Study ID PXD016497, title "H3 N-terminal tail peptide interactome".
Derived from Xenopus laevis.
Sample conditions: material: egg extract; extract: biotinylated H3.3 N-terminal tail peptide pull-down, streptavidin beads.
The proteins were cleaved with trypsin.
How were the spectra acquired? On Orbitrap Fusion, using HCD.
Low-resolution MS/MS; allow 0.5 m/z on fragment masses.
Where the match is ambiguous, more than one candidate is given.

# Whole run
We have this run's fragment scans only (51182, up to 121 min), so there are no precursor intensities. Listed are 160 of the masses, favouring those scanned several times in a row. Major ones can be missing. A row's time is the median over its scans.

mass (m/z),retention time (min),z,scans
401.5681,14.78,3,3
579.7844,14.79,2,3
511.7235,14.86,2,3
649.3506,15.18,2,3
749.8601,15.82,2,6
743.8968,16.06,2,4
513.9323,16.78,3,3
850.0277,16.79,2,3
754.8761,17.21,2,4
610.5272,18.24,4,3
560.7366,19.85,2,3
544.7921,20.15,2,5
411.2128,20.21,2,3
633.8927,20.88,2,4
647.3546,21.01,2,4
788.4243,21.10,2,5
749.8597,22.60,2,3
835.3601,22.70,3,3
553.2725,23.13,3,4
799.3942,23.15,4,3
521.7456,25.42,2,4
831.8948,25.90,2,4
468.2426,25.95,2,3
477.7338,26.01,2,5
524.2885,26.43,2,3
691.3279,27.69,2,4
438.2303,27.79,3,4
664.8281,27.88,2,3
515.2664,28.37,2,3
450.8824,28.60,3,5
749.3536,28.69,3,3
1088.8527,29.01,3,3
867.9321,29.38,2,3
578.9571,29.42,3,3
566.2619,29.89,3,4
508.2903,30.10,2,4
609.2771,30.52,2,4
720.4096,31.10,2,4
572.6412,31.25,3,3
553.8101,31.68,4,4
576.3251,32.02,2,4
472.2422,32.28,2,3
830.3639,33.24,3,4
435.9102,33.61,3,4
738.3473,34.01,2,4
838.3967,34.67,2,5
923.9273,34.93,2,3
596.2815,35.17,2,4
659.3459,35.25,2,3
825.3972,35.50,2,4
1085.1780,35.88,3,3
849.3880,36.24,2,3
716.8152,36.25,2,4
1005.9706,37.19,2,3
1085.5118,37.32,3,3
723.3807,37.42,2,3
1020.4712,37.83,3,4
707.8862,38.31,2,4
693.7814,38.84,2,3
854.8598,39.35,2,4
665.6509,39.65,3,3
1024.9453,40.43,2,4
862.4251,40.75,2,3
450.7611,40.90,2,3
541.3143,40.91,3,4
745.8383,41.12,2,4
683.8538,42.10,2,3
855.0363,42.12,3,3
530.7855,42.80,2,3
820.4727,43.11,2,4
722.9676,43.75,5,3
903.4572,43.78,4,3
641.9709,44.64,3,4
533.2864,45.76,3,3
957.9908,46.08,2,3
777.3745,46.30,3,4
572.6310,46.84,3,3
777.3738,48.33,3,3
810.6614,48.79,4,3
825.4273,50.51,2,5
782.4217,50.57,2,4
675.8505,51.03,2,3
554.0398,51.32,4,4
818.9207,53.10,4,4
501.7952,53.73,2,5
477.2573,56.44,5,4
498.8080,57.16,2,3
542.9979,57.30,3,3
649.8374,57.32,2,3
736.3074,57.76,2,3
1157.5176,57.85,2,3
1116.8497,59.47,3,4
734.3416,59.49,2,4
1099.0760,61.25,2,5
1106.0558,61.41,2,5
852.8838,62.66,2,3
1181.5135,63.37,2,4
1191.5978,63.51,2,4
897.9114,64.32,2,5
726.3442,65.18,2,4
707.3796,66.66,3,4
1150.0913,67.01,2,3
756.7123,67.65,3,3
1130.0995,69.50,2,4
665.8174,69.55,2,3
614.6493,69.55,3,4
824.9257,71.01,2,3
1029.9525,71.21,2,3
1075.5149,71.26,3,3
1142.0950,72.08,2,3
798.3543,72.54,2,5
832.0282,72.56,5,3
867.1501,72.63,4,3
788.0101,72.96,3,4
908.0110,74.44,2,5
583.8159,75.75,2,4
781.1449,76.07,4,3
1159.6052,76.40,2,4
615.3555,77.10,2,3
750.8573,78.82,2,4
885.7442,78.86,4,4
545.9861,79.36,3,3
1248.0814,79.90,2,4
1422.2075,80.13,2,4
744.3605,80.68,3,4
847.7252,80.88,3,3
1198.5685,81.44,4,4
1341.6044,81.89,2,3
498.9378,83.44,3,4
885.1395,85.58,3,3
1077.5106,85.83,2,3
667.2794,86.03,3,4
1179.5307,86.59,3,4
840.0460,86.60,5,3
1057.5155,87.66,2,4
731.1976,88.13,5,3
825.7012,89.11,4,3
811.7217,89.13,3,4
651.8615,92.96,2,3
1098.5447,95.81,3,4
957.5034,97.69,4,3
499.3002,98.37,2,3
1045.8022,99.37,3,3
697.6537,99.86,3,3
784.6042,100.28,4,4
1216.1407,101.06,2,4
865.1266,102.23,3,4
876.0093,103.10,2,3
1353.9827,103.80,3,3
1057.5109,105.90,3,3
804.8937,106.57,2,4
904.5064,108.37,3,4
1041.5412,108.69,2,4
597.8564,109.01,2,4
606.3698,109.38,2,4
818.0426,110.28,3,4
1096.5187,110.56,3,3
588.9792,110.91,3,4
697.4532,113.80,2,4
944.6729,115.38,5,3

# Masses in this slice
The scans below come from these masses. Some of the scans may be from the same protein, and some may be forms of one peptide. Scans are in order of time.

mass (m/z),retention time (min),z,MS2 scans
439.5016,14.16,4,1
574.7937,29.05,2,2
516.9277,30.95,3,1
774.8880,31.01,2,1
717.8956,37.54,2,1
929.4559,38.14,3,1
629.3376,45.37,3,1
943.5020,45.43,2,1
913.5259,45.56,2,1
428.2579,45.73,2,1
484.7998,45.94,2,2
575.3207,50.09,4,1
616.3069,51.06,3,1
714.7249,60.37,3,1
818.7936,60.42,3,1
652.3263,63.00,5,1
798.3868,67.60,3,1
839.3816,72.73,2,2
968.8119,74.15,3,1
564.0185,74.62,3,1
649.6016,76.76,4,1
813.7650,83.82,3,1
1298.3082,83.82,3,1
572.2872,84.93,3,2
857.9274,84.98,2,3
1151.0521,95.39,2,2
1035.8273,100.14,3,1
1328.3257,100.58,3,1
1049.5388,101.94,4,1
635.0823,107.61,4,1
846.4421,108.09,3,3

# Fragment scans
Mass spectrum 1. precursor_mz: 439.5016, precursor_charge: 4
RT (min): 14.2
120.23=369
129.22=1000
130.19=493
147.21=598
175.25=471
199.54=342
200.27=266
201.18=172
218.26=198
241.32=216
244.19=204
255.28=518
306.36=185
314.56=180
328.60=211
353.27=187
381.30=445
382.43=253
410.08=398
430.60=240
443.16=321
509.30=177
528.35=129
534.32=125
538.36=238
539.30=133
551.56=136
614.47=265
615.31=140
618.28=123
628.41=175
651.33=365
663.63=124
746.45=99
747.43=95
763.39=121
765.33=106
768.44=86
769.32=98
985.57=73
Peaks accounted for: 147.21 -> y(1) +K | 218.26 -> y(2) +A | 985.57 -> y(9) | 244.19 -> b(2) +RS | 381.30 -> b(3) +H | 509.30 -> b(4) +Q | 255.28 -> b(4) 2+ | 410.08 -> b(10) 3+ | 443.16 -> b(11) 3+ +V | 200.27 -> y(2)-H2O | 353.27 -> a(3) | 628.41 -> a(5) | 129.22 -> a(1) or y(1)-H2O | 614.47 -> b(10) 2+ or y(11)-H2O 2+ | 120.23 -> immonium F
Call: RSHQFLSNTRVPIAK via the M+1 peak (confident)
Protein: Propionyl-CoA carboxylase alpha chain, mitochondrial (pcca.L, A0A1L8HH71)

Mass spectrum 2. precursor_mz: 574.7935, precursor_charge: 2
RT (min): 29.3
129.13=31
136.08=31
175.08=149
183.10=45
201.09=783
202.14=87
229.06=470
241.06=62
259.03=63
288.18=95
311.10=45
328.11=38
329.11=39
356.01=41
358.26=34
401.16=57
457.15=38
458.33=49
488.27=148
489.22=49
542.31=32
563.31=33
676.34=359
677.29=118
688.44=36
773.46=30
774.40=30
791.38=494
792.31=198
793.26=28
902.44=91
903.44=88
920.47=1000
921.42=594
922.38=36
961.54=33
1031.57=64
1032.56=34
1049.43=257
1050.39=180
Peaks accounted for: 175.08 -> y(1) +R | 288.18 -> y(2) +L | 401.16 -> y(3) +I | 488.27 -> y(4) +S | 676.34 -> y(6) +TS | 791.38 -> y(7) +D | 920.47 -> y(8) +E | 1049.43 -> y(9) +E | 229.06 -> b(2) +VE | 358.26 -> b(3) +E | 773.46 -> y(7)-H2O | 902.44 -> y(8)-H2O | 1031.57 -> y(9)-H2O | 201.09 -> a(2) | 489.22 -> y(4) M+1 | 677.29 -> y(6) M+1 | 792.31 -> y(7) M+1 | 921.42 -> y(8) M+1 | 1032.56 -> y(9)-H2O M+1 | 1050.39 -> y(9) M+1
Call: VEEDTSSILR (confident)
Protein: Propionyl-CoA carboxylase alpha chain, mitochondrial (pcca.L, A0A1L8HH71)

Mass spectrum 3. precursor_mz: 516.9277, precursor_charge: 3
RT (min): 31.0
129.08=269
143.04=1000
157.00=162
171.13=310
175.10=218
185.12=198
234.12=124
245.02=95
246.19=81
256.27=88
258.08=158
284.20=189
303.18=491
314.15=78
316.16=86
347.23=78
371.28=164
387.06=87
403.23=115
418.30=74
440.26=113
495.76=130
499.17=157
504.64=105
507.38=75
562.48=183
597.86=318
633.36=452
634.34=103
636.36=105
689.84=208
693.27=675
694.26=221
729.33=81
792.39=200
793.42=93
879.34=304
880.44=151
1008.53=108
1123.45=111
Peaks accounted for: 175.10 -> y(1) +R | 303.18 -> y(2) +K | 418.30 -> y(3) +D | 636.36 -> y(5) +SM | 693.27 -> y(6) +G | 347.23 -> y(6) 2+ | 792.39 -> y(7) +V | 879.34 -> y(8) +S | 440.26 -> y(8) 2+ | 1008.53 -> y(9) +E | 504.64 -> y(9) 2+ | 1123.45 -> y(10) +D | 562.48 -> y(10) 2+ | 597.86 -> y(11) 2+ +A | 633.36 -> y(12) 2+ +A | 689.84 -> y(13) 2+ +L | 171.13 -> b(2) +GI | 284.20 -> b(3) +L | 157.00 -> y(1)-H2O | 495.76 -> y(9)-H2O 2+ | 143.04 -> a(2) | 256.27 -> a(3) | 694.26 -> y(6) M+1 | 793.42 -> y(7) M+1 | 880.44 -> y(8) M+1
Call: GILAADESVGSMDKR (confident)
Protein: Fructose-bisphosphate aldolase (aldoc.L, Q9PSX0)

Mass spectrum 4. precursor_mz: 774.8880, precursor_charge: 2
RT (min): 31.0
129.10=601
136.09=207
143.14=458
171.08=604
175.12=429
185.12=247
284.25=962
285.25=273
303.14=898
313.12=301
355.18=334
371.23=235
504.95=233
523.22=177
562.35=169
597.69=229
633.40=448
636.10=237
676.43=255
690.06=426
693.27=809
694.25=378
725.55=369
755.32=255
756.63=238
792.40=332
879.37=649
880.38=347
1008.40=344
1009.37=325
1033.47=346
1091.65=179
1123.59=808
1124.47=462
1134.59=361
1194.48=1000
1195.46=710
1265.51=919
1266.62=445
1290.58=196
Same neutral mass as scan 3, in a different charge state and at about the same time. Shared peaks include scan 3's y(8), y(9), y(9) 2+, y(10), y(10) 2+, y(11) 2+, y(12) 2+ and y(13) 2+.
Peaks accounted for: 175.12 -> y(1) +R | 303.14 -> y(2) +K | 636.10 -> y(5) +SMD | 693.27 -> y(6) +G | 792.40 -> y(7) +V | 879.37 -> y(8) +S | 1008.40 -> y(9) +E | 504.95 -> y(9) 2+ | 1123.59 -> y(10) +D | 562.35 -> y(10) 2+ | 1194.48 -> y(11) +A | 597.69 -> y(11) 2+ | 1265.51 -> y(12) +A | 633.40 -> y(12) 2+ | 690.06 -> y(13) 2+ +L | 171.08 -> b(2) +GI | 284.25 -> b(3) +L | 355.18 -> b(4) +A | 523.22 -> b(6)-H2O | 143.14 -> a(2) | 694.25 -> y(6) M+1 | 880.38 -> y(8) M+1 | 1124.47 -> y(10) M+1 | 1195.46 -> y(11) M+1 | 1266.62 -> y(12) M+1
Call: GILAADESVGSMDKR (confident)
Protein: Fructose-bisphosphate aldolase (aldoc.L, Q9PSX0)

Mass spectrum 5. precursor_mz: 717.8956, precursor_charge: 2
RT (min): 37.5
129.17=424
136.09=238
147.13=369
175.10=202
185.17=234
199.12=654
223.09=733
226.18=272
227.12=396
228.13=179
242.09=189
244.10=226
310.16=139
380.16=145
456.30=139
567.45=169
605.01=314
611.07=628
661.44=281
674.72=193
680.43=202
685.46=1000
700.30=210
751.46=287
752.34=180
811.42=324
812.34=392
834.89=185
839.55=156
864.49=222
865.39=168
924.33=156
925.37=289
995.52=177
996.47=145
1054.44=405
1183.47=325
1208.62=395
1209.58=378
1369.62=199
Peaks accounted for: 147.13 -> y(1) +K | 310.16 -> y(2) +Y | 567.45 -> y(4) +KE | 680.43 -> y(5) +L | 751.46 -> y(6) +A | 864.49 -> y(7) +I | 1208.62 -> y(10) +NDD | 605.01 -> y(10) 2+ | 661.44 -> y(11) 2+ +L | 227.12 -> b(2) +IL | 456.30 -> b(4) +ND | 129.17 -> y(1)-H2O | 199.12 -> a(2) | 136.09 -> immonium Y | 752.34 -> y(6) M+1 | 1209.58 -> y(10) M+1
Call: ILNDDIALKEYK (confident)
Protein: UV excision repair protein RAD23 (rad23b.L, Q505M5)

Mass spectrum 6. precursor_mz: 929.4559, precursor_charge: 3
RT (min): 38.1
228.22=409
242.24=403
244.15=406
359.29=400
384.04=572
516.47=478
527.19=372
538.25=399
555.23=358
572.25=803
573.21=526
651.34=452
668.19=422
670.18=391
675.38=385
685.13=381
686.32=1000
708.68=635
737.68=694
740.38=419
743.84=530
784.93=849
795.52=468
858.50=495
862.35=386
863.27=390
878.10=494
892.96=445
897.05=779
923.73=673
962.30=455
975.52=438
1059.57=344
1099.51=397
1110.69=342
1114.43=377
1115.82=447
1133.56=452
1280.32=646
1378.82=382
Peaks accounted for: none made
Call: unknown

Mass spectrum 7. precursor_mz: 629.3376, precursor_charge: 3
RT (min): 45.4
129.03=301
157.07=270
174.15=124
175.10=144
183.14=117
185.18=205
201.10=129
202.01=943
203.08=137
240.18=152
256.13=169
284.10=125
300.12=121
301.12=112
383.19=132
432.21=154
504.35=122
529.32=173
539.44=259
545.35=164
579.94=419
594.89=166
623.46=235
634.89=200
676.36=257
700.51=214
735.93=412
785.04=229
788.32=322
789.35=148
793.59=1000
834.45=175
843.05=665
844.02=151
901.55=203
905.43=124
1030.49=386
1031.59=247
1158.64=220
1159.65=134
Peaks accounted for: 175.10 -> y(1) +R | 432.21 -> y(3) +KE | 545.35 -> y(4) +L | 788.32 -> y(6) +NE | 901.55 -> y(7) +I | 1030.49 -> y(8) +E | 1158.64 -> y(9) +K | 579.94 -> y(9) 2+ | 700.51 -> y(11) 2+ +LQ | 735.93 -> y(12) 2+ +A | 793.59 -> y(13) 2+ +D | 529.32 -> y(13) 3+ | 843.05 -> y(14) 2+ +V | 202.01 -> b(2) +SN | 157.07 -> y(1)-H2O | 634.89 -> y(10)-H2O 2+ | 284.10 -> b(3)-NH3 | 834.45 -> y(14)-NH3 2+ or y(14)-H2O 2+ | 623.46 -> precursor-H2O 3+ | 789.35 -> y(6) M+1 | 1031.59 -> y(8) M+1 | 1159.65 -> y(9) M+1
Call: SNVDALQKEINELKER (confident)
Protein: GB1/RHD3-type G domain-containing protein (Q6DCG7)

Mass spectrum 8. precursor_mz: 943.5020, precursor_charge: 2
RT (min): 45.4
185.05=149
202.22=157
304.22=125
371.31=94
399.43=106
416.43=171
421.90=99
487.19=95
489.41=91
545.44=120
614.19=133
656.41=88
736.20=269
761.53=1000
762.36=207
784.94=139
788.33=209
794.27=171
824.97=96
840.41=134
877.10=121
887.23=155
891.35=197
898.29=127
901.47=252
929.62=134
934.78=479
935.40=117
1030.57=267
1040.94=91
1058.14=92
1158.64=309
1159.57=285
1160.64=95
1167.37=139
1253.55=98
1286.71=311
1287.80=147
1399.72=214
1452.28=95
Same neutral mass as scan 7, in a different charge state and at about the same time. Shared peaks include scan 7's b(2), y(4), y(6), y(7), y(8), y(9) and y(12) 2+.
Peaks accounted for: 304.22 -> y(2) +ER | 545.44 -> y(4) +LK | 788.33 -> y(6) +NE | 901.47 -> y(7) +I | 1030.57 -> y(8) +E | 1158.64 -> y(9) +K | 1286.71 -> y(10) +Q | 1399.72 -> y(11) +L | 736.20 -> y(12) 2+ +A | 202.22 -> b(2) +SN | 416.43 -> b(4) +VD | 487.19 -> b(5) +A | 656.41 -> y(5)-H2O | 185.05 -> b(2)-NH3 | 934.78 -> precursor-H2O 2+ | 1159.57 -> y(9) M+1 | 1287.80 -> y(10) M+1
Call: SNVDALQKEINELKER (confident)
Protein: GB1/RHD3-type G domain-containing protein (Q6DCG7)

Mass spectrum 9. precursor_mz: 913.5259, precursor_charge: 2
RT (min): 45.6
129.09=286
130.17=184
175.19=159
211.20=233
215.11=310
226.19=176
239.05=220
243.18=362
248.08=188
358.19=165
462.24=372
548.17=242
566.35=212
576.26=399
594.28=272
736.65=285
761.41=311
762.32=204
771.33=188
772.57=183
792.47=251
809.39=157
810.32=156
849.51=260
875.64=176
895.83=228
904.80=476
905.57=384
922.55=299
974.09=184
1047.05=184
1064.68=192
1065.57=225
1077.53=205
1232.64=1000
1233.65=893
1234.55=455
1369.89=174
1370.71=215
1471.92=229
Peaks accounted for: 248.08 -> y(2) +TK | 462.24 -> y(4) +IT | 875.64 -> y(8) | 1232.64 -> y(11) +PLF | 1369.89 -> y(12) +H | 792.47 -> y(14) 2+ +IT | 243.18 -> b(2) +EI | 594.28 -> b(5) +ITH | 1064.68 -> b(9) | 129.09 -> y(1)-H2O | 576.26 -> b(5)-H2O | 215.11 -> a(2) | 566.35 -> a(5) | 904.80 -> precursor-H2O 2+ | 1233.65 -> y(11) M+1
Call: EIITHPLFIKGDITTK (probable)
Protein: Propionyl-CoA carboxylase alpha chain, mitochondrial (pcca.L, A0A1L8HH71)

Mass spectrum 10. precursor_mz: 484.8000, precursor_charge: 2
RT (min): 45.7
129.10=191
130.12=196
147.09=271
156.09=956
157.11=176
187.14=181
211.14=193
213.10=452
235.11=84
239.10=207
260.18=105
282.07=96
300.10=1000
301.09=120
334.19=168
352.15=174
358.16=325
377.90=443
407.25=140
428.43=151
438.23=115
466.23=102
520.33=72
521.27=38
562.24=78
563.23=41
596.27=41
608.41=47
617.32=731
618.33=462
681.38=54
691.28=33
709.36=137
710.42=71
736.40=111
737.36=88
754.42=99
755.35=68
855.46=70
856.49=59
Peaks accounted for: 147.09 -> y(1) +K | 260.18 -> y(2) +I | 407.25 -> y(3) +F | 520.33 -> y(4) +L | 617.32 -> y(5) +P | 754.42 -> y(6) +H | 377.90 -> y(6) 2+ | 855.46 -> y(7) +T | 428.43 -> y(7) 2+ | 352.15 -> b(3) +ITH | 562.24 -> b(5) +PL | 709.36 -> b(6) +F | 129.10 -> y(1)-H2O | 130.12 -> y(1)-NH3 | 736.40 -> y(6)-H2O | 334.19 -> b(3)-H2O | 691.28 -> b(6)-H2O | 187.14 -> a(2) | 681.38 -> a(6) | 710.42 -> b(6) M+1
Call: ITHPLFIK (confident)
Protein: Propionyl-CoA carboxylase alpha chain, mitochondrial (pcca.L, A0A1L8HH71)

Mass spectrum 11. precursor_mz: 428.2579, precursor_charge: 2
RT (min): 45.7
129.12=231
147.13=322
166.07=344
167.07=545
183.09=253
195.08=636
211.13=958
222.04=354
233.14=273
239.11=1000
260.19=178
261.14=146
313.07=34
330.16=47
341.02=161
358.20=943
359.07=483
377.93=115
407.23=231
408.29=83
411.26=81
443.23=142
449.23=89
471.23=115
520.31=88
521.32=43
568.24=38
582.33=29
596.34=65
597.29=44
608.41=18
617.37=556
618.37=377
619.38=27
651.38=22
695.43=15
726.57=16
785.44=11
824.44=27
Against scan 10, this peptide measures about 113.08 Da lighter. Shared peaks include scan 10's y(1), y(2), y(3), y(4), y(5) and y(6) 2+. Moved by the same mass: that scan's b(3) to 239.11 (b(2) here), b(5) to 449.23 (b(4) here), b(6) to 596.34 (b(5) here).
Peaks accounted for: 147.13 -> y(1) +K | 260.19 -> y(2) +I | 407.23 -> y(3) +F | 520.31 -> y(4) +L | 617.37 -> y(5) +P | 377.93 -> y(6) 2+ +H | 239.11 -> b(2) +TH | 449.23 -> b(4) +PL | 596.34 -> b(5) +F | 129.12 -> y(1)-H2O | 211.13 -> a(2) | 568.24 -> a(5) | 408.29 -> y(3) M+1
Call: THPLFIK (confident)
Protein: Propionyl-CoA carboxylase alpha chain, mitochondrial (pcca.L, A0A1L8HH71)

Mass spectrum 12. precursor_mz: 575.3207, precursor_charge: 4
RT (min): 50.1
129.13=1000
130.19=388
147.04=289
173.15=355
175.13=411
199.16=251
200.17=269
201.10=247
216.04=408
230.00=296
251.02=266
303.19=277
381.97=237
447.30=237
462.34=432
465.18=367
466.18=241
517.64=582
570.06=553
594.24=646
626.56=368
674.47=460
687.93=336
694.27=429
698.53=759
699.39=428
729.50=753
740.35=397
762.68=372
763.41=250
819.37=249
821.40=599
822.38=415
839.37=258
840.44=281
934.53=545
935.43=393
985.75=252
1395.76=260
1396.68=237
Peaks accounted for: 175.13 -> y(1) +R | 303.19 -> y(2) +K | 674.47 -> y(5) +LEE | 821.40 -> y(6) +F | 934.53 -> y(7) +L | 1395.76 -> y(12) | 698.53 -> y(12) 2+ | 762.68 -> y(13) 2+ +K | 819.37 -> y(14) 2+ +L | 985.75 -> y(17) 2+ +GEF | 729.50 -> y(19) 3+ +SQ | 626.56 -> b(12) 2+ | 173.15 -> a(2) | 935.43 -> y(7) M+1 | 1396.68 -> y(12) M+1
Call: ISQGEFLKPGGHILFLEEKR (confident)
Protein: GB1/RHD3-type G domain-containing protein (Q6DCG7)

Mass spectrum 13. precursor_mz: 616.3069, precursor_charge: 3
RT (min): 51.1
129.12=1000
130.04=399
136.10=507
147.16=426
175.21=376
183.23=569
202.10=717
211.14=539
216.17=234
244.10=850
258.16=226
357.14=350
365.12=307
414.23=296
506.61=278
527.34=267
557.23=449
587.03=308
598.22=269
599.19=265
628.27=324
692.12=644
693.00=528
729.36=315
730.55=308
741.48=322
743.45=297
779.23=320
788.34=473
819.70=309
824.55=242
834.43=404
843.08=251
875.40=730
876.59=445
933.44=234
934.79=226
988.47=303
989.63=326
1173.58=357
Peaks accounted for: 147.16 -> y(1) +K | 244.10 -> y(2) +P | 1173.58 -> y(10) | 692.12 -> y(12) 2+ +PL | 202.10 -> b(2) +SN | 365.12 -> b(3) +Y | 129.12 -> y(1)-H2O | 136.10 -> immonium Y
Call: SNYVPLLDDDDVKEPK (probable)
Protein: Microtubule-associated protein (XELAEV_18030528mg, A0A974HEU8)

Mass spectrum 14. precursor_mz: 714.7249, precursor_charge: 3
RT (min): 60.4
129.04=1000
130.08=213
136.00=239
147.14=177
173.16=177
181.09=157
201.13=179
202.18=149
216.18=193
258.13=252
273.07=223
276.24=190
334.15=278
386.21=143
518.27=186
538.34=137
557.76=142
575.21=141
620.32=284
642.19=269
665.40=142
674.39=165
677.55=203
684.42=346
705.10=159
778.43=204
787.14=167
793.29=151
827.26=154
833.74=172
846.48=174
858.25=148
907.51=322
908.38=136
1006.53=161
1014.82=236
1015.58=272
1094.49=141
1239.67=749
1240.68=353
Compared with scan 12, this peptide measures about 156.10 Da lighter. Moved by the same mass: that scan's y(2) to 147.14 (y(1) here), y(5) to 518.27 (y(4) here), y(6) to 665.40 (y(5) here), y(7) to 778.43 (y(6) here), y(12) to 1239.67 (y(11) here).
Peaks accounted for: 147.14 -> y(1) +K | 276.24 -> y(2) +E | 518.27 -> y(4) +LE | 665.40 -> y(5) +F | 778.43 -> y(6) +L | 1239.67 -> y(11) | 620.32 -> y(11) 2+ | 684.42 -> y(12) 2+ +K | 907.51 -> y(16) 2+ | 201.13 -> b(2) +IS | 386.21 -> b(4) +QG | 557.76 -> b(11) 2+ | 129.04 -> y(1)-H2O | 173.16 -> a(2) | 258.13 -> y(2)-H2O or b(5) 2+ | 1006.53 -> y(18)-NH3 2+ or y(18)-H2O 2+ | 1240.68 -> y(11) M+1
Call: ISQGEFLKPGGHILFLEEK (confident)
Protein: GB1/RHD3-type G domain-containing protein (Q6DCG7)

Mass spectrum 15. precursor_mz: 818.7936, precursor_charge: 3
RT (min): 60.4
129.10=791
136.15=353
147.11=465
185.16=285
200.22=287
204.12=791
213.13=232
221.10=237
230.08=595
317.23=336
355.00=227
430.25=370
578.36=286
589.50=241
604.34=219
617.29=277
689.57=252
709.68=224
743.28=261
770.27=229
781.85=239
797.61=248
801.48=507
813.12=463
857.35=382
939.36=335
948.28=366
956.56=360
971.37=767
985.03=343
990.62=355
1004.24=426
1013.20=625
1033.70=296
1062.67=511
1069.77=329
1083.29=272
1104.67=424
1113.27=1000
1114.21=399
Peaks accounted for: 147.11 -> y(1) +K | 204.12 -> y(2) +G | 317.23 -> y(3) +L | 743.28 -> y(7) | 857.35 -> y(8) +N | 971.37 -> y(9) +N | 985.03 -> y(18) 2+ | 1062.67 -> y(20) 2+ +VG | 1113.27 -> y(21) 2+ +T | 230.08 -> b(2) +TQ | 956.56 -> b(18) 2+ | 1069.77 -> b(20) 2+ +LI | 770.27 -> b(22) 3+ +LG | 129.10 -> y(1)-H2O | 213.13 -> b(2)-NH3 | 430.25 -> y(4) or b(4) | 1004.24 -> b(19)-H2O 2+ or y(19)-H2O 2+ | 1013.20 -> y(19) 2+ or b(19) 2+ | 813.12 -> precursor-H2O 3+
Call: TQTVGDRLKEAGNINNSLLILGK (confident)
Protein: Kinesin-like protein (XB5953084.L, A0A8J0VK45)

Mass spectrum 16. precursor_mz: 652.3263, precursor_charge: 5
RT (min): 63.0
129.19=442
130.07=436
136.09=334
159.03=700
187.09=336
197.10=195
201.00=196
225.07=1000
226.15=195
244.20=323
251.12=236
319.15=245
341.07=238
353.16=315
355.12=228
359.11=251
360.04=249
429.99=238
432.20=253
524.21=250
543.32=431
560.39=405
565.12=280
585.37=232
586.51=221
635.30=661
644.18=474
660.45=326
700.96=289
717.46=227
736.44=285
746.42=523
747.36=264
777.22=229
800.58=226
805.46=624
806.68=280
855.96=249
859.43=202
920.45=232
Peaks accounted for: 319.15 -> y(3) +DGK | 432.20 -> y(4) +L | 560.39 -> y(5) +Q | 746.42 -> y(7) +SV | 859.43 -> y(8) +L | 920.45 -> y(25) 3+ | 225.07 -> b(2) +SH | 353.16 -> b(3) +Q | 635.30 -> b(11) 2+ | 800.58 -> b(21) 3+ | 129.19 -> y(1)-H2O | 187.09 -> y(2)-NH3 | 543.32 -> y(5)-NH3 | 197.10 -> a(2) | 159.03 -> immonium W | 747.36 -> y(7) M+1
Call: SHQFLSN[+0.9840]TRVPIAKNDANCWDLSVQLDGK (possible) or SHQFLSNTRVPIAKNDAN[+0.9840]CWDLSVQLDGK (unlikely) or SHQFLSNTRVPIAKN[+0.9840]DANCWDLSVQLDGK (unlikely) or SHQ[+0.9840]FLSNTRVPIAKNDANCWDLSVQLDGK (unlikely)
Protein: Propionyl-CoA carboxylase alpha chain, mitochondrial (pcca.L, A0A1L8HH71), if the peptide is right

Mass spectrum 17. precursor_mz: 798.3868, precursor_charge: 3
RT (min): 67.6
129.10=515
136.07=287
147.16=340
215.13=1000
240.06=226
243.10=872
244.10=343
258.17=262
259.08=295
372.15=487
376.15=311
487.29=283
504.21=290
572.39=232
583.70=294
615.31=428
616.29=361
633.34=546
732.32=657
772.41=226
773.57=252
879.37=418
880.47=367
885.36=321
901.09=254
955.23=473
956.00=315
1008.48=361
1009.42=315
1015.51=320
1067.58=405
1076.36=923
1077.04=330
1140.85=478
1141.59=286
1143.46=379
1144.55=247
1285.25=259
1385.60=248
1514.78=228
Peaks accounted for: 147.16 -> y(1) +K | 376.15 -> y(3) +TQ | 504.21 -> y(4) +Q | 633.34 -> y(5) +E | 732.32 -> y(6) +V | 879.37 -> y(7) +F | 1008.48 -> y(8) +E | 955.23 -> y(15) 2+ | 1076.36 -> y(17) 2+ +EL | 1140.85 -> y(18) 2+ +E | 243.10 -> b(2) +LE | 372.15 -> b(3) +E | 1385.60 -> b(11) | 1514.78 -> b(12) +E | 129.10 -> y(1)-H2O | 258.17 -> y(2)-NH3 | 487.29 -> y(4)-NH3 | 615.31 -> y(5)-H2O | 215.13 -> a(2)
Call: LEELEERDLEEEFVEQTQK (probable)
Protein: GB1/RHD3-type G domain-containing protein (Q6DCG7)

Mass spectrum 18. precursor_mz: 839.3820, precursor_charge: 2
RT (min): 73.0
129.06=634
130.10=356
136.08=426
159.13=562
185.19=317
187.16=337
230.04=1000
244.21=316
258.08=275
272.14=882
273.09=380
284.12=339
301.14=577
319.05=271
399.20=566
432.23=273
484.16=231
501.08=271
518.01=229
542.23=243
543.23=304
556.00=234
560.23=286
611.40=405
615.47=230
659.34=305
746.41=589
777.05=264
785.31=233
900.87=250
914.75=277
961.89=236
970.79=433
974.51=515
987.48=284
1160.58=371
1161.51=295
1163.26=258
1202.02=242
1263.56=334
Peaks accounted for: 319.05 -> y(3) +DGK | 432.23 -> y(4) +L | 560.23 -> y(5) +Q | 659.34 -> y(6) +V | 746.41 -> y(7) +S | 974.51 -> y(9) +DL | 1160.58 -> y(10) +W | 1263.56 -> y(11) +C | 230.04 -> b(2) +ND | 301.14 -> b(3) +A | 518.01 -> b(5) +NC | 129.06 -> y(1)-H2O | 542.23 -> y(5)-H2O | 543.23 -> y(5)-NH3 | 284.12 -> b(3)-NH3 | 501.08 -> b(5)-NH3 | 159.13 -> immonium W | 1161.51 -> y(10) M+1
Call: NDANCWDLSVQLDGK (confident)
Protein: Propionyl-CoA carboxylase alpha chain, mitochondrial (pcca.L, A0A1L8HH71)

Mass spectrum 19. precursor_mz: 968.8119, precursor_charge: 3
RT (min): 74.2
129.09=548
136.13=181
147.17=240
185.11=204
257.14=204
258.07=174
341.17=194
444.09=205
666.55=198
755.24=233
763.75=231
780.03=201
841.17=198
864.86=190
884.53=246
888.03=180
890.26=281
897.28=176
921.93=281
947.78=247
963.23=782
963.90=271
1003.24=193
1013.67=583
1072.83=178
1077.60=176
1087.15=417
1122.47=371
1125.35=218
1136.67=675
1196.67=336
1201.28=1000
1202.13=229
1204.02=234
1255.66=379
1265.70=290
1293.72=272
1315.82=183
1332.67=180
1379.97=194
Peaks accounted for: 147.17 -> y(1) +K | 890.26 -> y(14) 2+ | 1196.67 -> y(19) 2+ | 1125.35 -> b(9) | 763.75 -> b(12) 2+ +ERD | 884.53 -> b(14) 2+ +LE | 1013.67 -> b(16) 2+ +EE | 1087.15 -> b(17) 2+ +F | 1136.67 -> b(18) 2+ +V | 1201.28 -> b(19) 2+ +E | 1315.82 -> b(21) 2+ +QT | 1379.97 -> b(22) 2+ +Q | 129.09 -> y(1)-H2O | 257.14 -> y(2)-H2O or b(4) 2+ | 963.23 -> precursor-H2O 3+
Call: NLQRLEELEERDLEEEFVEQTQK (probable)
Protein: GB1/RHD3-type G domain-containing protein (Q6DCG7)

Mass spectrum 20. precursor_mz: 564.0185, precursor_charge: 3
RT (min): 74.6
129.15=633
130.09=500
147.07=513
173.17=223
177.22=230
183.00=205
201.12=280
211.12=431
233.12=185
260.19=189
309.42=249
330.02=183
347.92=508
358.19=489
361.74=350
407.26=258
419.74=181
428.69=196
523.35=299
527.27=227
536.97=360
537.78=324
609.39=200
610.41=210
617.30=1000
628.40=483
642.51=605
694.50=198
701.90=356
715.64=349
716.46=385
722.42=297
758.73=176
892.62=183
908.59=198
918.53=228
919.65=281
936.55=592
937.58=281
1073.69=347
Against scan 10, the neutral mass is about 721.45 Da heavier. Recurring here: scan 10's y(1), y(2), y(3) and y(5). Shifted by that mass: that scan's b(3) to 1073.69 (b(9) here).
Peaks accounted for: 147.07 -> y(1) +K | 260.19 -> y(2) +I | 407.26 -> y(3) +F | 617.30 -> y(5) +PL | 309.42 -> y(5) 2+ | 211.12 -> b(2) +PL | 609.39 -> b(5) +LRE | 722.42 -> b(6) +I | 361.74 -> b(6) 2+ | 936.55 -> b(8) +IT | 1073.69 -> b(9) +H | 642.51 -> b(11) 2+ +PL | 129.15 -> y(1)-H2O | 918.53 -> b(8)-H2O | 694.50 -> a(6) | 419.74 -> y(7)-NH3 2+ or y(7)-H2O 2+ | 428.69 -> y(7) 2+ or b(11) 3+ | 937.58 -> b(8) M+1
Call: PLLREIITHPLFIK (confident)
Protein: Propionyl-CoA carboxylase alpha chain, mitochondrial (pcca.L, A0A1L8HH71)

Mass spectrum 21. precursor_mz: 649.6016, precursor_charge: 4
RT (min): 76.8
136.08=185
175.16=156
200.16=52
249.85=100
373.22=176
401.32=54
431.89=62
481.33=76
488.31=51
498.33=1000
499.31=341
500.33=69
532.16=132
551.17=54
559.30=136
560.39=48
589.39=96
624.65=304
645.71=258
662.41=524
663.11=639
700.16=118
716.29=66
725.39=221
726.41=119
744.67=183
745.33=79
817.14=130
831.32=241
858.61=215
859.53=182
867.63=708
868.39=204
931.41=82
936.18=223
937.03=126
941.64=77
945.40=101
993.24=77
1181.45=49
Peaks accounted for: 175.16 -> y(1) +R | 401.32 -> y(3) +LL | 498.33 -> y(4) +P | 249.85 -> y(4) 2+ | 725.39 -> y(6) +NI | 431.89 -> y(7) 2+ +H | 744.67 -> y(13) 2+ | 532.16 -> b(4) | 716.29 -> b(6) +AL | 831.32 -> b(7) +D | 945.40 -> b(8) +N | 867.63 -> b(15) 2+ | 936.18 -> b(16) 2+ +H | 624.65 -> b(16) 3+ | 993.24 -> b(17) 2+ +N | 662.41 -> b(17) 3+ | 700.16 -> b(18) 3+ +I | 481.33 -> y(4)-NH3 | 931.41 -> y(16)-H2O 2+ | 858.61 -> b(15)-H2O 2+ | 817.14 -> b(14) 2+ or y(14)-H2O 2+ | 136.08 -> immonium Y | 499.31 -> y(4) M+1 | 726.41 -> y(6) M+1
Call: RMEDALDNYVIRGVTHNIPLLR (confident)
Protein: Propionyl-CoA carboxylase alpha chain, mitochondrial (pcca.L, A0A1L8HH71)

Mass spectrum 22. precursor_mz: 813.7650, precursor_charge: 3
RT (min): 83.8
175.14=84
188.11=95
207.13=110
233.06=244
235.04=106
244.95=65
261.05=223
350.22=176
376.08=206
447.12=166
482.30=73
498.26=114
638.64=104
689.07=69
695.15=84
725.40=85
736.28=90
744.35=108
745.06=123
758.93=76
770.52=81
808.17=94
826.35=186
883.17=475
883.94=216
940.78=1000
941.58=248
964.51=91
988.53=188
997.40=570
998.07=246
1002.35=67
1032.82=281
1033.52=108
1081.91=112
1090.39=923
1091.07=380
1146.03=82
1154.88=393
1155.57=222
Compared with scan 21, the neutral mass is about 156.10 Da lighter. Shared peaks include scan 21's y(1), y(4), y(6) and y(13) 2+. Moved by the same mass: scan 21's b(4) to 376.08 (b(3) here).
Peaks accounted for: 175.14 -> y(1) +R | 498.26 -> y(4) +PLL | 725.40 -> y(6) +NI | 482.30 -> y(8) 2+ +TH | 638.64 -> y(11) 2+ +RGV | 695.15 -> y(12) 2+ +I | 744.35 -> y(13) 2+ +V | 826.35 -> y(14) 2+ +Y | 883.17 -> y(15) 2+ +N | 940.78 -> y(16) 2+ +D | 997.40 -> y(17) 2+ +L | 1032.82 -> y(18) 2+ +A | 1090.39 -> y(19) 2+ +D | 1154.88 -> y(20) 2+ +E | 261.05 -> b(2) +ME | 376.08 -> b(3) +D | 447.12 -> b(4) +A | 1033.52 -> b(9)-H2O | 233.06 -> a(2)
Call: MEDALDNYVIRGVTHNIPLLR (confident)
Protein: Propionyl-CoA carboxylase alpha chain, mitochondrial (pcca.L, A0A1L8HH71)

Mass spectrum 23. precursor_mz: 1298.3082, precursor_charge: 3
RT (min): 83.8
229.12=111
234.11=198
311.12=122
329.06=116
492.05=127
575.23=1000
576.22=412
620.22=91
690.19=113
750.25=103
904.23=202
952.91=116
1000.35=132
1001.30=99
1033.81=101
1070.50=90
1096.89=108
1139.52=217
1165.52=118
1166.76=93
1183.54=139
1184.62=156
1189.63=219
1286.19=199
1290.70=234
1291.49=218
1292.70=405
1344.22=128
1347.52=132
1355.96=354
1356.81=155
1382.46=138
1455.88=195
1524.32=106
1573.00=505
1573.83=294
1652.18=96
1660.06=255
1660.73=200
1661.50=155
Peaks accounted for: 234.11 -> y(2) +SK | 575.23 -> y(5) +PMI | 690.19 -> y(6) +D | 1000.35 -> y(8) +FY | 1355.96 -> y(25) 2+ | 1455.88 -> y(27) 2+ +SL | 1524.32 -> y(28) 2+ +H | 1573.00 -> y(29) 2+ +P | 329.06 -> b(3) +LSQ | 620.22 -> b(5) +YQ | 1070.50 -> b(9) | 1183.54 -> b(10) +L | 1096.89 -> b(20) 2+ | 1189.63 -> b(22) 2+ +EG | 1290.70 -> b(24) 2+ +SD | 1660.06 -> b(30) 2+ | 1139.52 -> b(31) 3+ +P | 311.12 -> b(3)-H2O | 1165.52 -> b(10)-H2O | 492.05 -> b(4) or b(8) 2+ | 904.23 -> y(25) 3+ or b(16) 2+ | 576.22 -> y(5) M+1 | 1001.30 -> y(8) M+1
Call: LSQYQEPHSLPGVRVDSGIQEGSDISIFYDPMISK (confident)
Protein: Propionyl-CoA carboxylase alpha chain, mitochondrial (pcca.L, A0A1L8HH71)

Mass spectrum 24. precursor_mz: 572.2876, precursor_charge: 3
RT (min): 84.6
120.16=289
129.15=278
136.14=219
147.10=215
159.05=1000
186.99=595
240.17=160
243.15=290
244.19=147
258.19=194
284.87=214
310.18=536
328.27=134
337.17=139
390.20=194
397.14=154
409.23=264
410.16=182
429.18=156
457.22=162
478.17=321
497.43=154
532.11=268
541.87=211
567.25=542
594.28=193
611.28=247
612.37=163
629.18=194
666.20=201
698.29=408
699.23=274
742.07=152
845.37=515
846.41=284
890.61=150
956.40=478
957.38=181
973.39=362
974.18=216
Peaks accounted for: 147.10 -> y(1) +K | 310.18 -> y(2) +Y | 409.23 -> y(3) +V | 567.25 -> y(5) +GT | 698.29 -> y(6) +M | 845.37 -> y(7) +F | 973.39 -> y(8) +Q | 186.99 -> b(2) +DA | 258.19 -> b(3) +A | 429.18 -> b(5) +GN | 629.18 -> b(7) +LS | 956.40 -> y(8)-NH3 | 478.17 -> y(8)-H2O 2+ | 611.28 -> b(7)-H2O | 594.28 -> b(12)-H2O 2+ | 159.05 -> a(2) | 120.16 -> immonium F | 136.14 -> immonium Y | 846.41 -> y(7) M+1 | 957.38 -> y(8)-NH3 M+1
Call: DAAGNLSIQFMGTVYK (confident)
Protein: Propionyl-CoA carboxylase alpha chain, mitochondrial (pcca.L, A0A1L8HH71)

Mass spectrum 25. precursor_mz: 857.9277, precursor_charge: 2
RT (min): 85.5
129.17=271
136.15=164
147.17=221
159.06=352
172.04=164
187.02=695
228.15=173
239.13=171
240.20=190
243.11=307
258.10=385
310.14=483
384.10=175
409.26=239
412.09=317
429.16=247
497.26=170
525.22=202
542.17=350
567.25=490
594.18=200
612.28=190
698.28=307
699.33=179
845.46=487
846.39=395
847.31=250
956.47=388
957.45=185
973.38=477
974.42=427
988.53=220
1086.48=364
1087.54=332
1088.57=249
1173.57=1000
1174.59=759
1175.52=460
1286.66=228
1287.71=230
Same neutral mass as scan 24, at another charge. The peaks in common include that scan's b(5), y(1), y(2), y(3), y(5), y(6), y(7) and y(8).
Peaks accounted for: 147.17 -> y(1) +K | 310.14 -> y(2) +Y | 409.26 -> y(3) +V | 567.25 -> y(5) +GT | 698.28 -> y(6) +M | 845.46 -> y(7) +F | 973.38 -> y(8) +Q | 1086.48 -> y(9) +I | 1173.57 -> y(10) +S | 1286.66 -> y(11) +L | 187.02 -> b(2) +DA | 258.10 -> b(3) +A | 429.16 -> b(5) +GN | 542.17 -> b(6) +L | 240.20 -> b(3)-H2O | 412.09 -> b(5)-NH3 | 525.22 -> b(6)-NH3 | 612.28 -> b(7)-NH3 | 159.06 -> a(2) | 136.15 -> immonium Y | 699.33 -> y(6) M+1 | 1174.59 -> y(10) M+1 | 1287.71 -> y(11) M+1
Call: DAAGNLSIQFMGTVYK (confident)
Protein: Propionyl-CoA carboxylase alpha chain, mitochondrial (pcca.L, A0A1L8HH71)

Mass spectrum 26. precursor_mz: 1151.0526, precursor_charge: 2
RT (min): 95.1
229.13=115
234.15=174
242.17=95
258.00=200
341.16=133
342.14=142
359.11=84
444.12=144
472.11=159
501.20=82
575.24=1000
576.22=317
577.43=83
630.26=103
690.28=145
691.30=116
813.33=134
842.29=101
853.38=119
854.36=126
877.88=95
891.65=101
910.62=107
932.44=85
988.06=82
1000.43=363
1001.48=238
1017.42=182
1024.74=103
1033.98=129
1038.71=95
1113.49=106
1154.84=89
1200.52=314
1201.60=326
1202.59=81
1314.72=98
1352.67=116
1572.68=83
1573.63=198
Relative to scan 23, this peptide measures about 1591.81 Da lighter. Shared peaks include that scan's y(2), y(5), y(6) and y(8).
Peaks accounted for: 234.15 -> y(2) +SK | 575.24 -> y(5) +PMI | 690.28 -> y(6) +D | 853.38 -> y(7) +Y | 1000.43 -> y(8) +F | 1113.49 -> y(9) +I | 1200.52 -> y(10) +S | 1572.68 -> y(14) | 359.11 -> b(4) | 472.11 -> b(5) +I | 842.29 -> y(15)-H2O 2+ | 341.16 -> b(4)-H2O | 444.12 -> a(5) | 576.22 -> y(5) M+1 | 1001.48 -> y(8) M+1
Call: VDSGIQEGSDISIFYDPMISK (confident)
Protein: Propionyl-CoA carboxylase alpha chain, mitochondrial (pcca.L, A0A1L8HH71)

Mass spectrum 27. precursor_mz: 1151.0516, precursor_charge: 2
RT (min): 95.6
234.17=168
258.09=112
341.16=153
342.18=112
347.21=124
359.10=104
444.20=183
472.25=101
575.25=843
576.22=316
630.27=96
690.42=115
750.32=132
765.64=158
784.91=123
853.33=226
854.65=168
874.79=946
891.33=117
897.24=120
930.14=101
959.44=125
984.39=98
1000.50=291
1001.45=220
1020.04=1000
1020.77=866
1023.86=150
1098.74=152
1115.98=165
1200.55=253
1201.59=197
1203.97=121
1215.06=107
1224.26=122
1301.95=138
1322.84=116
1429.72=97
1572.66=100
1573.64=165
Same precursor as scan 26. The peaks in common include scan 26's b(5), y(2), y(5), y(6), y(7), y(8), y(10) and y(14).
Peaks accounted for: 234.17 -> y(2) +SK | 347.21 -> y(3) +I | 575.25 -> y(5) +PM | 690.42 -> y(6) +D | 853.33 -> y(7) +Y | 1000.50 -> y(8) +F | 1200.55 -> y(10) +SI | 1572.66 -> y(14) | 359.10 -> b(4) | 472.25 -> b(5) +I | 341.16 -> b(4)-H2O | 444.20 -> a(5) | 576.22 -> y(5) M+1 | 1001.45 -> y(8) M+1 | 1201.59 -> y(10) M+1
Call: VDSGIQEGSDISIFYDPMISK (confident)
Protein: Propionyl-CoA carboxylase alpha chain, mitochondrial (pcca.L, A0A1L8HH71)

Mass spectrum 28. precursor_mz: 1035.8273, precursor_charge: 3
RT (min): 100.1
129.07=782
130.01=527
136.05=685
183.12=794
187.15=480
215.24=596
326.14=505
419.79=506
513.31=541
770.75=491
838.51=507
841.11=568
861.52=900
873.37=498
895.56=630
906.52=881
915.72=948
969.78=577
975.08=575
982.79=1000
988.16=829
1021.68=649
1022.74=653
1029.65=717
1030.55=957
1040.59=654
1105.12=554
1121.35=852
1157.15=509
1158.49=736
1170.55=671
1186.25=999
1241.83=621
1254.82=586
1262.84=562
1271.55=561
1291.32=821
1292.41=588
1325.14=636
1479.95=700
Peaks accounted for: none made
Call: none found

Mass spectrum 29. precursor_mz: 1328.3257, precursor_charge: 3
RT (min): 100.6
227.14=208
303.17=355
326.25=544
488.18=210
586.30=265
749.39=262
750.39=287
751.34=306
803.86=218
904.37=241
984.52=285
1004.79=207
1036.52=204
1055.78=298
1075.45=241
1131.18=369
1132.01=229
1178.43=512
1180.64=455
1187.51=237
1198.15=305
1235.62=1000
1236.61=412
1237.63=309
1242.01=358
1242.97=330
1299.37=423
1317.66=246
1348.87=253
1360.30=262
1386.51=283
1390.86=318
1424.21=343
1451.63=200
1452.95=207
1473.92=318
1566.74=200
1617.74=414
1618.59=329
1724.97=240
Peaks accounted for: 488.18 -> y(4) | 750.39 -> y(6) +YV | 1198.15 -> y(22) 2+ | 1242.01 -> y(34) 3+ | 586.30 -> b(5) | 749.39 -> b(6) +Y | 1075.45 -> b(19) 2+ | 1187.51 -> b(21)-H2O 2+ | 1617.74 -> y(30) 2+ or b(30) 2+
Call: FLPEVYPDGFKGHTLSCEEQNELIGSAASIYVALQ[+0.9840]R (possible) or FLPEVYPDGFKGHTLSCEEQN[+0.9840]ELIGSAASIYVALQR (unlikely) or FLPEVYPDGFKGHTLSCEEQNELIGSAASIYVALQR via the M+1 peak (unlikely)
Protein: Propionyl-CoA carboxylase alpha chain, mitochondrial (pcca.L, A0A1L8HH71), if the peptide is right

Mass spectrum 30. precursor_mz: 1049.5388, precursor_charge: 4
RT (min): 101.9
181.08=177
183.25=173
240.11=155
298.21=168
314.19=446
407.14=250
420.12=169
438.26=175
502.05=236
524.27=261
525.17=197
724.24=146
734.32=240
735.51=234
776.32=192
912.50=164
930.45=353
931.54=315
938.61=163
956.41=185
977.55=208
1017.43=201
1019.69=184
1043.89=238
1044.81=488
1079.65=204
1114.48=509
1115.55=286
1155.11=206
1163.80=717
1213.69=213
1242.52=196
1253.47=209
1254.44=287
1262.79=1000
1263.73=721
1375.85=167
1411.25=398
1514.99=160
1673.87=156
Peaks accounted for: 1017.43 -> y(8) | 1114.48 -> y(9) +P | 1043.89 -> y(19) 2+ | 1079.65 -> y(20) 2+ +A | 1163.80 -> y(22) 2+ +PA | 776.32 -> y(22) 3+ | 1262.79 -> y(24) 2+ +PT | 1411.25 -> y(27) 2+ +PTV | 314.19 -> b(3) +QNA | 524.27 -> b(5) +PI | 734.32 -> b(7) +PL | 930.45 -> b(9) +PV | 1019.69 -> b(20) 2+ | 1673.87 -> y(32)-H2O 2+ | 912.50 -> b(9)-H2O | 1044.81 -> precursor-H2O 4+ | 1115.55 -> y(9) M+1
Call: QNAPIPLPVPFSLPTVPTPAAPTSEPSTTTAPEEEKPEEK (probable)
Protein: UV excision repair protein RAD23 (rad23b.L, Q505M5)

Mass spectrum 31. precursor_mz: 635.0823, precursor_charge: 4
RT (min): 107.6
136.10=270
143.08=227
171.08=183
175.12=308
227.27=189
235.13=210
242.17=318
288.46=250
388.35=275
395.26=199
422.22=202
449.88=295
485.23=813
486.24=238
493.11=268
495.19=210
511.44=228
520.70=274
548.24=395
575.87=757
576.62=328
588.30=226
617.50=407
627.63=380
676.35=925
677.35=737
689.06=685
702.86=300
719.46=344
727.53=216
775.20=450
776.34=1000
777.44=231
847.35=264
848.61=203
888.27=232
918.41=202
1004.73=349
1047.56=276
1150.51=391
Peaks accounted for: 175.12 -> y(1) +R | 548.24 -> y(4) +EMI | 676.35 -> y(5) +Q | 388.35 -> y(6) 2+ +V | 242.17 -> b(2) +LQ | 171.08 -> b(3) 2+ +V | 918.41 -> b(8) | 1047.56 -> b(9) +E | 1150.51 -> b(10) +C | 575.87 -> b(10) 2+
Call: LQVEHPITECITGLDLVQEMIR (probable)
Protein: Propionyl-CoA carboxylase alpha chain, mitochondrial (pcca.L, A0A1L8HH71)

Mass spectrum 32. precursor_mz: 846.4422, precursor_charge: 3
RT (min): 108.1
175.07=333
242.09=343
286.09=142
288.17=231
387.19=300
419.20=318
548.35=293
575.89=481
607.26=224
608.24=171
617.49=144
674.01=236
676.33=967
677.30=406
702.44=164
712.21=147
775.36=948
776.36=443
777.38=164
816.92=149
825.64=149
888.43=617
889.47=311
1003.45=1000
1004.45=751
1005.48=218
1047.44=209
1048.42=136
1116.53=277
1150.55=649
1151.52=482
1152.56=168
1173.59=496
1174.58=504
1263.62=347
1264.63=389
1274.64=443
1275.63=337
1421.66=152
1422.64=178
Same neutral mass as scan 31, in a different charge state and at about the same time. Recurring here: that scan's b(2), b(9), b(10), b(10) 2+, y(1), y(4) and y(5).
Peaks accounted for: 175.07 -> y(1) +R | 288.17 -> y(2) +I | 419.20 -> y(3) +M | 548.35 -> y(4) +E | 676.33 -> y(5) +Q | 775.36 -> y(6) +V | 888.43 -> y(7) +L | 1003.45 -> y(8) +D | 1116.53 -> y(9) +L | 1173.59 -> y(10) +G | 1274.64 -> y(11) +T | 242.09 -> b(2) +LQ | 607.26 -> b(5) +VEH | 1047.44 -> b(9) | 1150.55 -> b(10) +C | 575.89 -> b(10) 2+ | 1263.62 -> b(11) +I | 1421.66 -> b(13) +TG | 825.64 -> b(15) 2+ +LD | 674.01 -> b(12)-H2O 2+ | 702.44 -> b(13)-H2O 2+ | 677.30 -> y(5) M+1 | 776.36 -> y(6) M+1 | 889.47 -> y(7) M+1 | 1004.45 -> y(8) M+1 | 1048.42 -> b(9) M+1 | 1151.52 -> b(10) M+1 | 1275.63 -> y(11) M+1
Call: LQVEHPITECITGLDLVQEMIR (confident)
Protein: Propionyl-CoA carboxylase alpha chain, mitochondrial (pcca.L, A0A1L8HH71)

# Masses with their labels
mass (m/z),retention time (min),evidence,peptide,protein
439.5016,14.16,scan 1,RSHQFLSNTRVPIAK via the M+1 peak,pcca.L
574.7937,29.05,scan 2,VEEDTSSILR,pcca.L
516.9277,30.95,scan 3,GILAADESVGSMDKR,aldoc.L
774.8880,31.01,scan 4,GILAADESVGSMDKR,aldoc.L
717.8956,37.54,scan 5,ILNDDIALKEYK,rad23b.L
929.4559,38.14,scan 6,not assigned,-
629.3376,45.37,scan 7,SNVDALQKEINELKER,GB1/RHD3-type G domain-containing protein (Q6DCG7)
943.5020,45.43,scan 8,SNVDALQKEINELKER,GB1/RHD3-type G domain-containing protein (Q6DCG7)
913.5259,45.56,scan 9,EIITHPLFIKGDITTK,pcca.L
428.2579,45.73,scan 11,THPLFIK,pcca.L
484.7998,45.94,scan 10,ITHPLFIK,pcca.L
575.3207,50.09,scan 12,ISQGEFLKPGGHILFLEEKR,GB1/RHD3-type G domain-containing protein (Q6DCG7)
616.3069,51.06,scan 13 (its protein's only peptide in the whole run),SNYVPLLDDDDVKEPK,Microtubule-associated protein (A0A974HEU8) (rests on one peptide)
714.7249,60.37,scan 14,ISQGEFLKPGGHILFLEEK,GB1/RHD3-type G domain-containing protein (Q6DCG7)
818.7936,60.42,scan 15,TQTVGDRLKEAGNINNSLLILGK,Kinesin-like protein (A0A8J0VK45)
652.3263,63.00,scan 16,SHQFLSN[+0.9840]TRVPIAKNDANCWDLSVQLDGK (only a guess),"pcca.L, if the peptide is right"
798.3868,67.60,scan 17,LEELEERDLEEEFVEQTQK,GB1/RHD3-type G domain-containing protein (Q6DCG7)
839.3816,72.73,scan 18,NDANCWDLSVQLDGK,pcca.L
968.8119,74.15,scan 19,NLQRLEELEERDLEEEFVEQTQK,GB1/RHD3-type G domain-containing protein (Q6DCG7)
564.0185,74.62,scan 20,PLLREIITHPLFIK,pcca.L
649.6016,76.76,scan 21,RMEDALDNYVIRGVTHNIPLLR,pcca.L
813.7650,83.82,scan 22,MEDALDNYVIRGVTHNIPLLR,pcca.L
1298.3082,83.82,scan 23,LSQYQEPHSLPGVRVDSGIQEGSDISIFYDPMISK,pcca.L
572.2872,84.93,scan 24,DAAGNLSIQFMGTVYK,pcca.L
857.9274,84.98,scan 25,DAAGNLSIQFMGTVYK,pcca.L
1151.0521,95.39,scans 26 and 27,VDSGIQEGSDISIFYDPMISK,pcca.L
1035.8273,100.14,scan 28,not assigned,-
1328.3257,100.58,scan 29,FLPEVYPDGFKGHTLSCEEQNELIGSAASIYVALQ[+0.9840]R (only a guess),"pcca.L, if the peptide is right"
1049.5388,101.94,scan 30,QNAPIPLPVPFSLPTVPTPAAPTSEPSTTTAPEEEKPEEK,rad23b.L
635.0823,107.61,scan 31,LQVEHPITECITGLDLVQEMIR,pcca.L
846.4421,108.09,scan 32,LQVEHPITECITGLDLVQEMIR,pcca.L

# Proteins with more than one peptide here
- Scans 1, 2, 9, 10, 11, 18, 20, 21, 22, 23, 24, 25, 26, 27, 31 and 32: 13 peptides of Propionyl-CoA carboxylase alpha chain, mitochondrial (pcca.L, A0A1L8HH71). These scans cover residues 350-371, 413-447, 461-498, 535-564, 616-631 and 650-659 of its 724 residues. Scans 16 and 29 may belong here too.
- Scans 5 and 30: 2 peptides of UV excision repair protein RAD23 (rad23b.L, Q505M5). These scans cover residues 52-63 and 114-153 of its 419 residues.
- Scans 7, 8, 12, 14, 17 and 19: 5 peptides of GB1/RHD3-type G domain-containing protein (Q6DCG7). These scans cover residues 245-267, 422-441 and 567-582 of its 587 residues.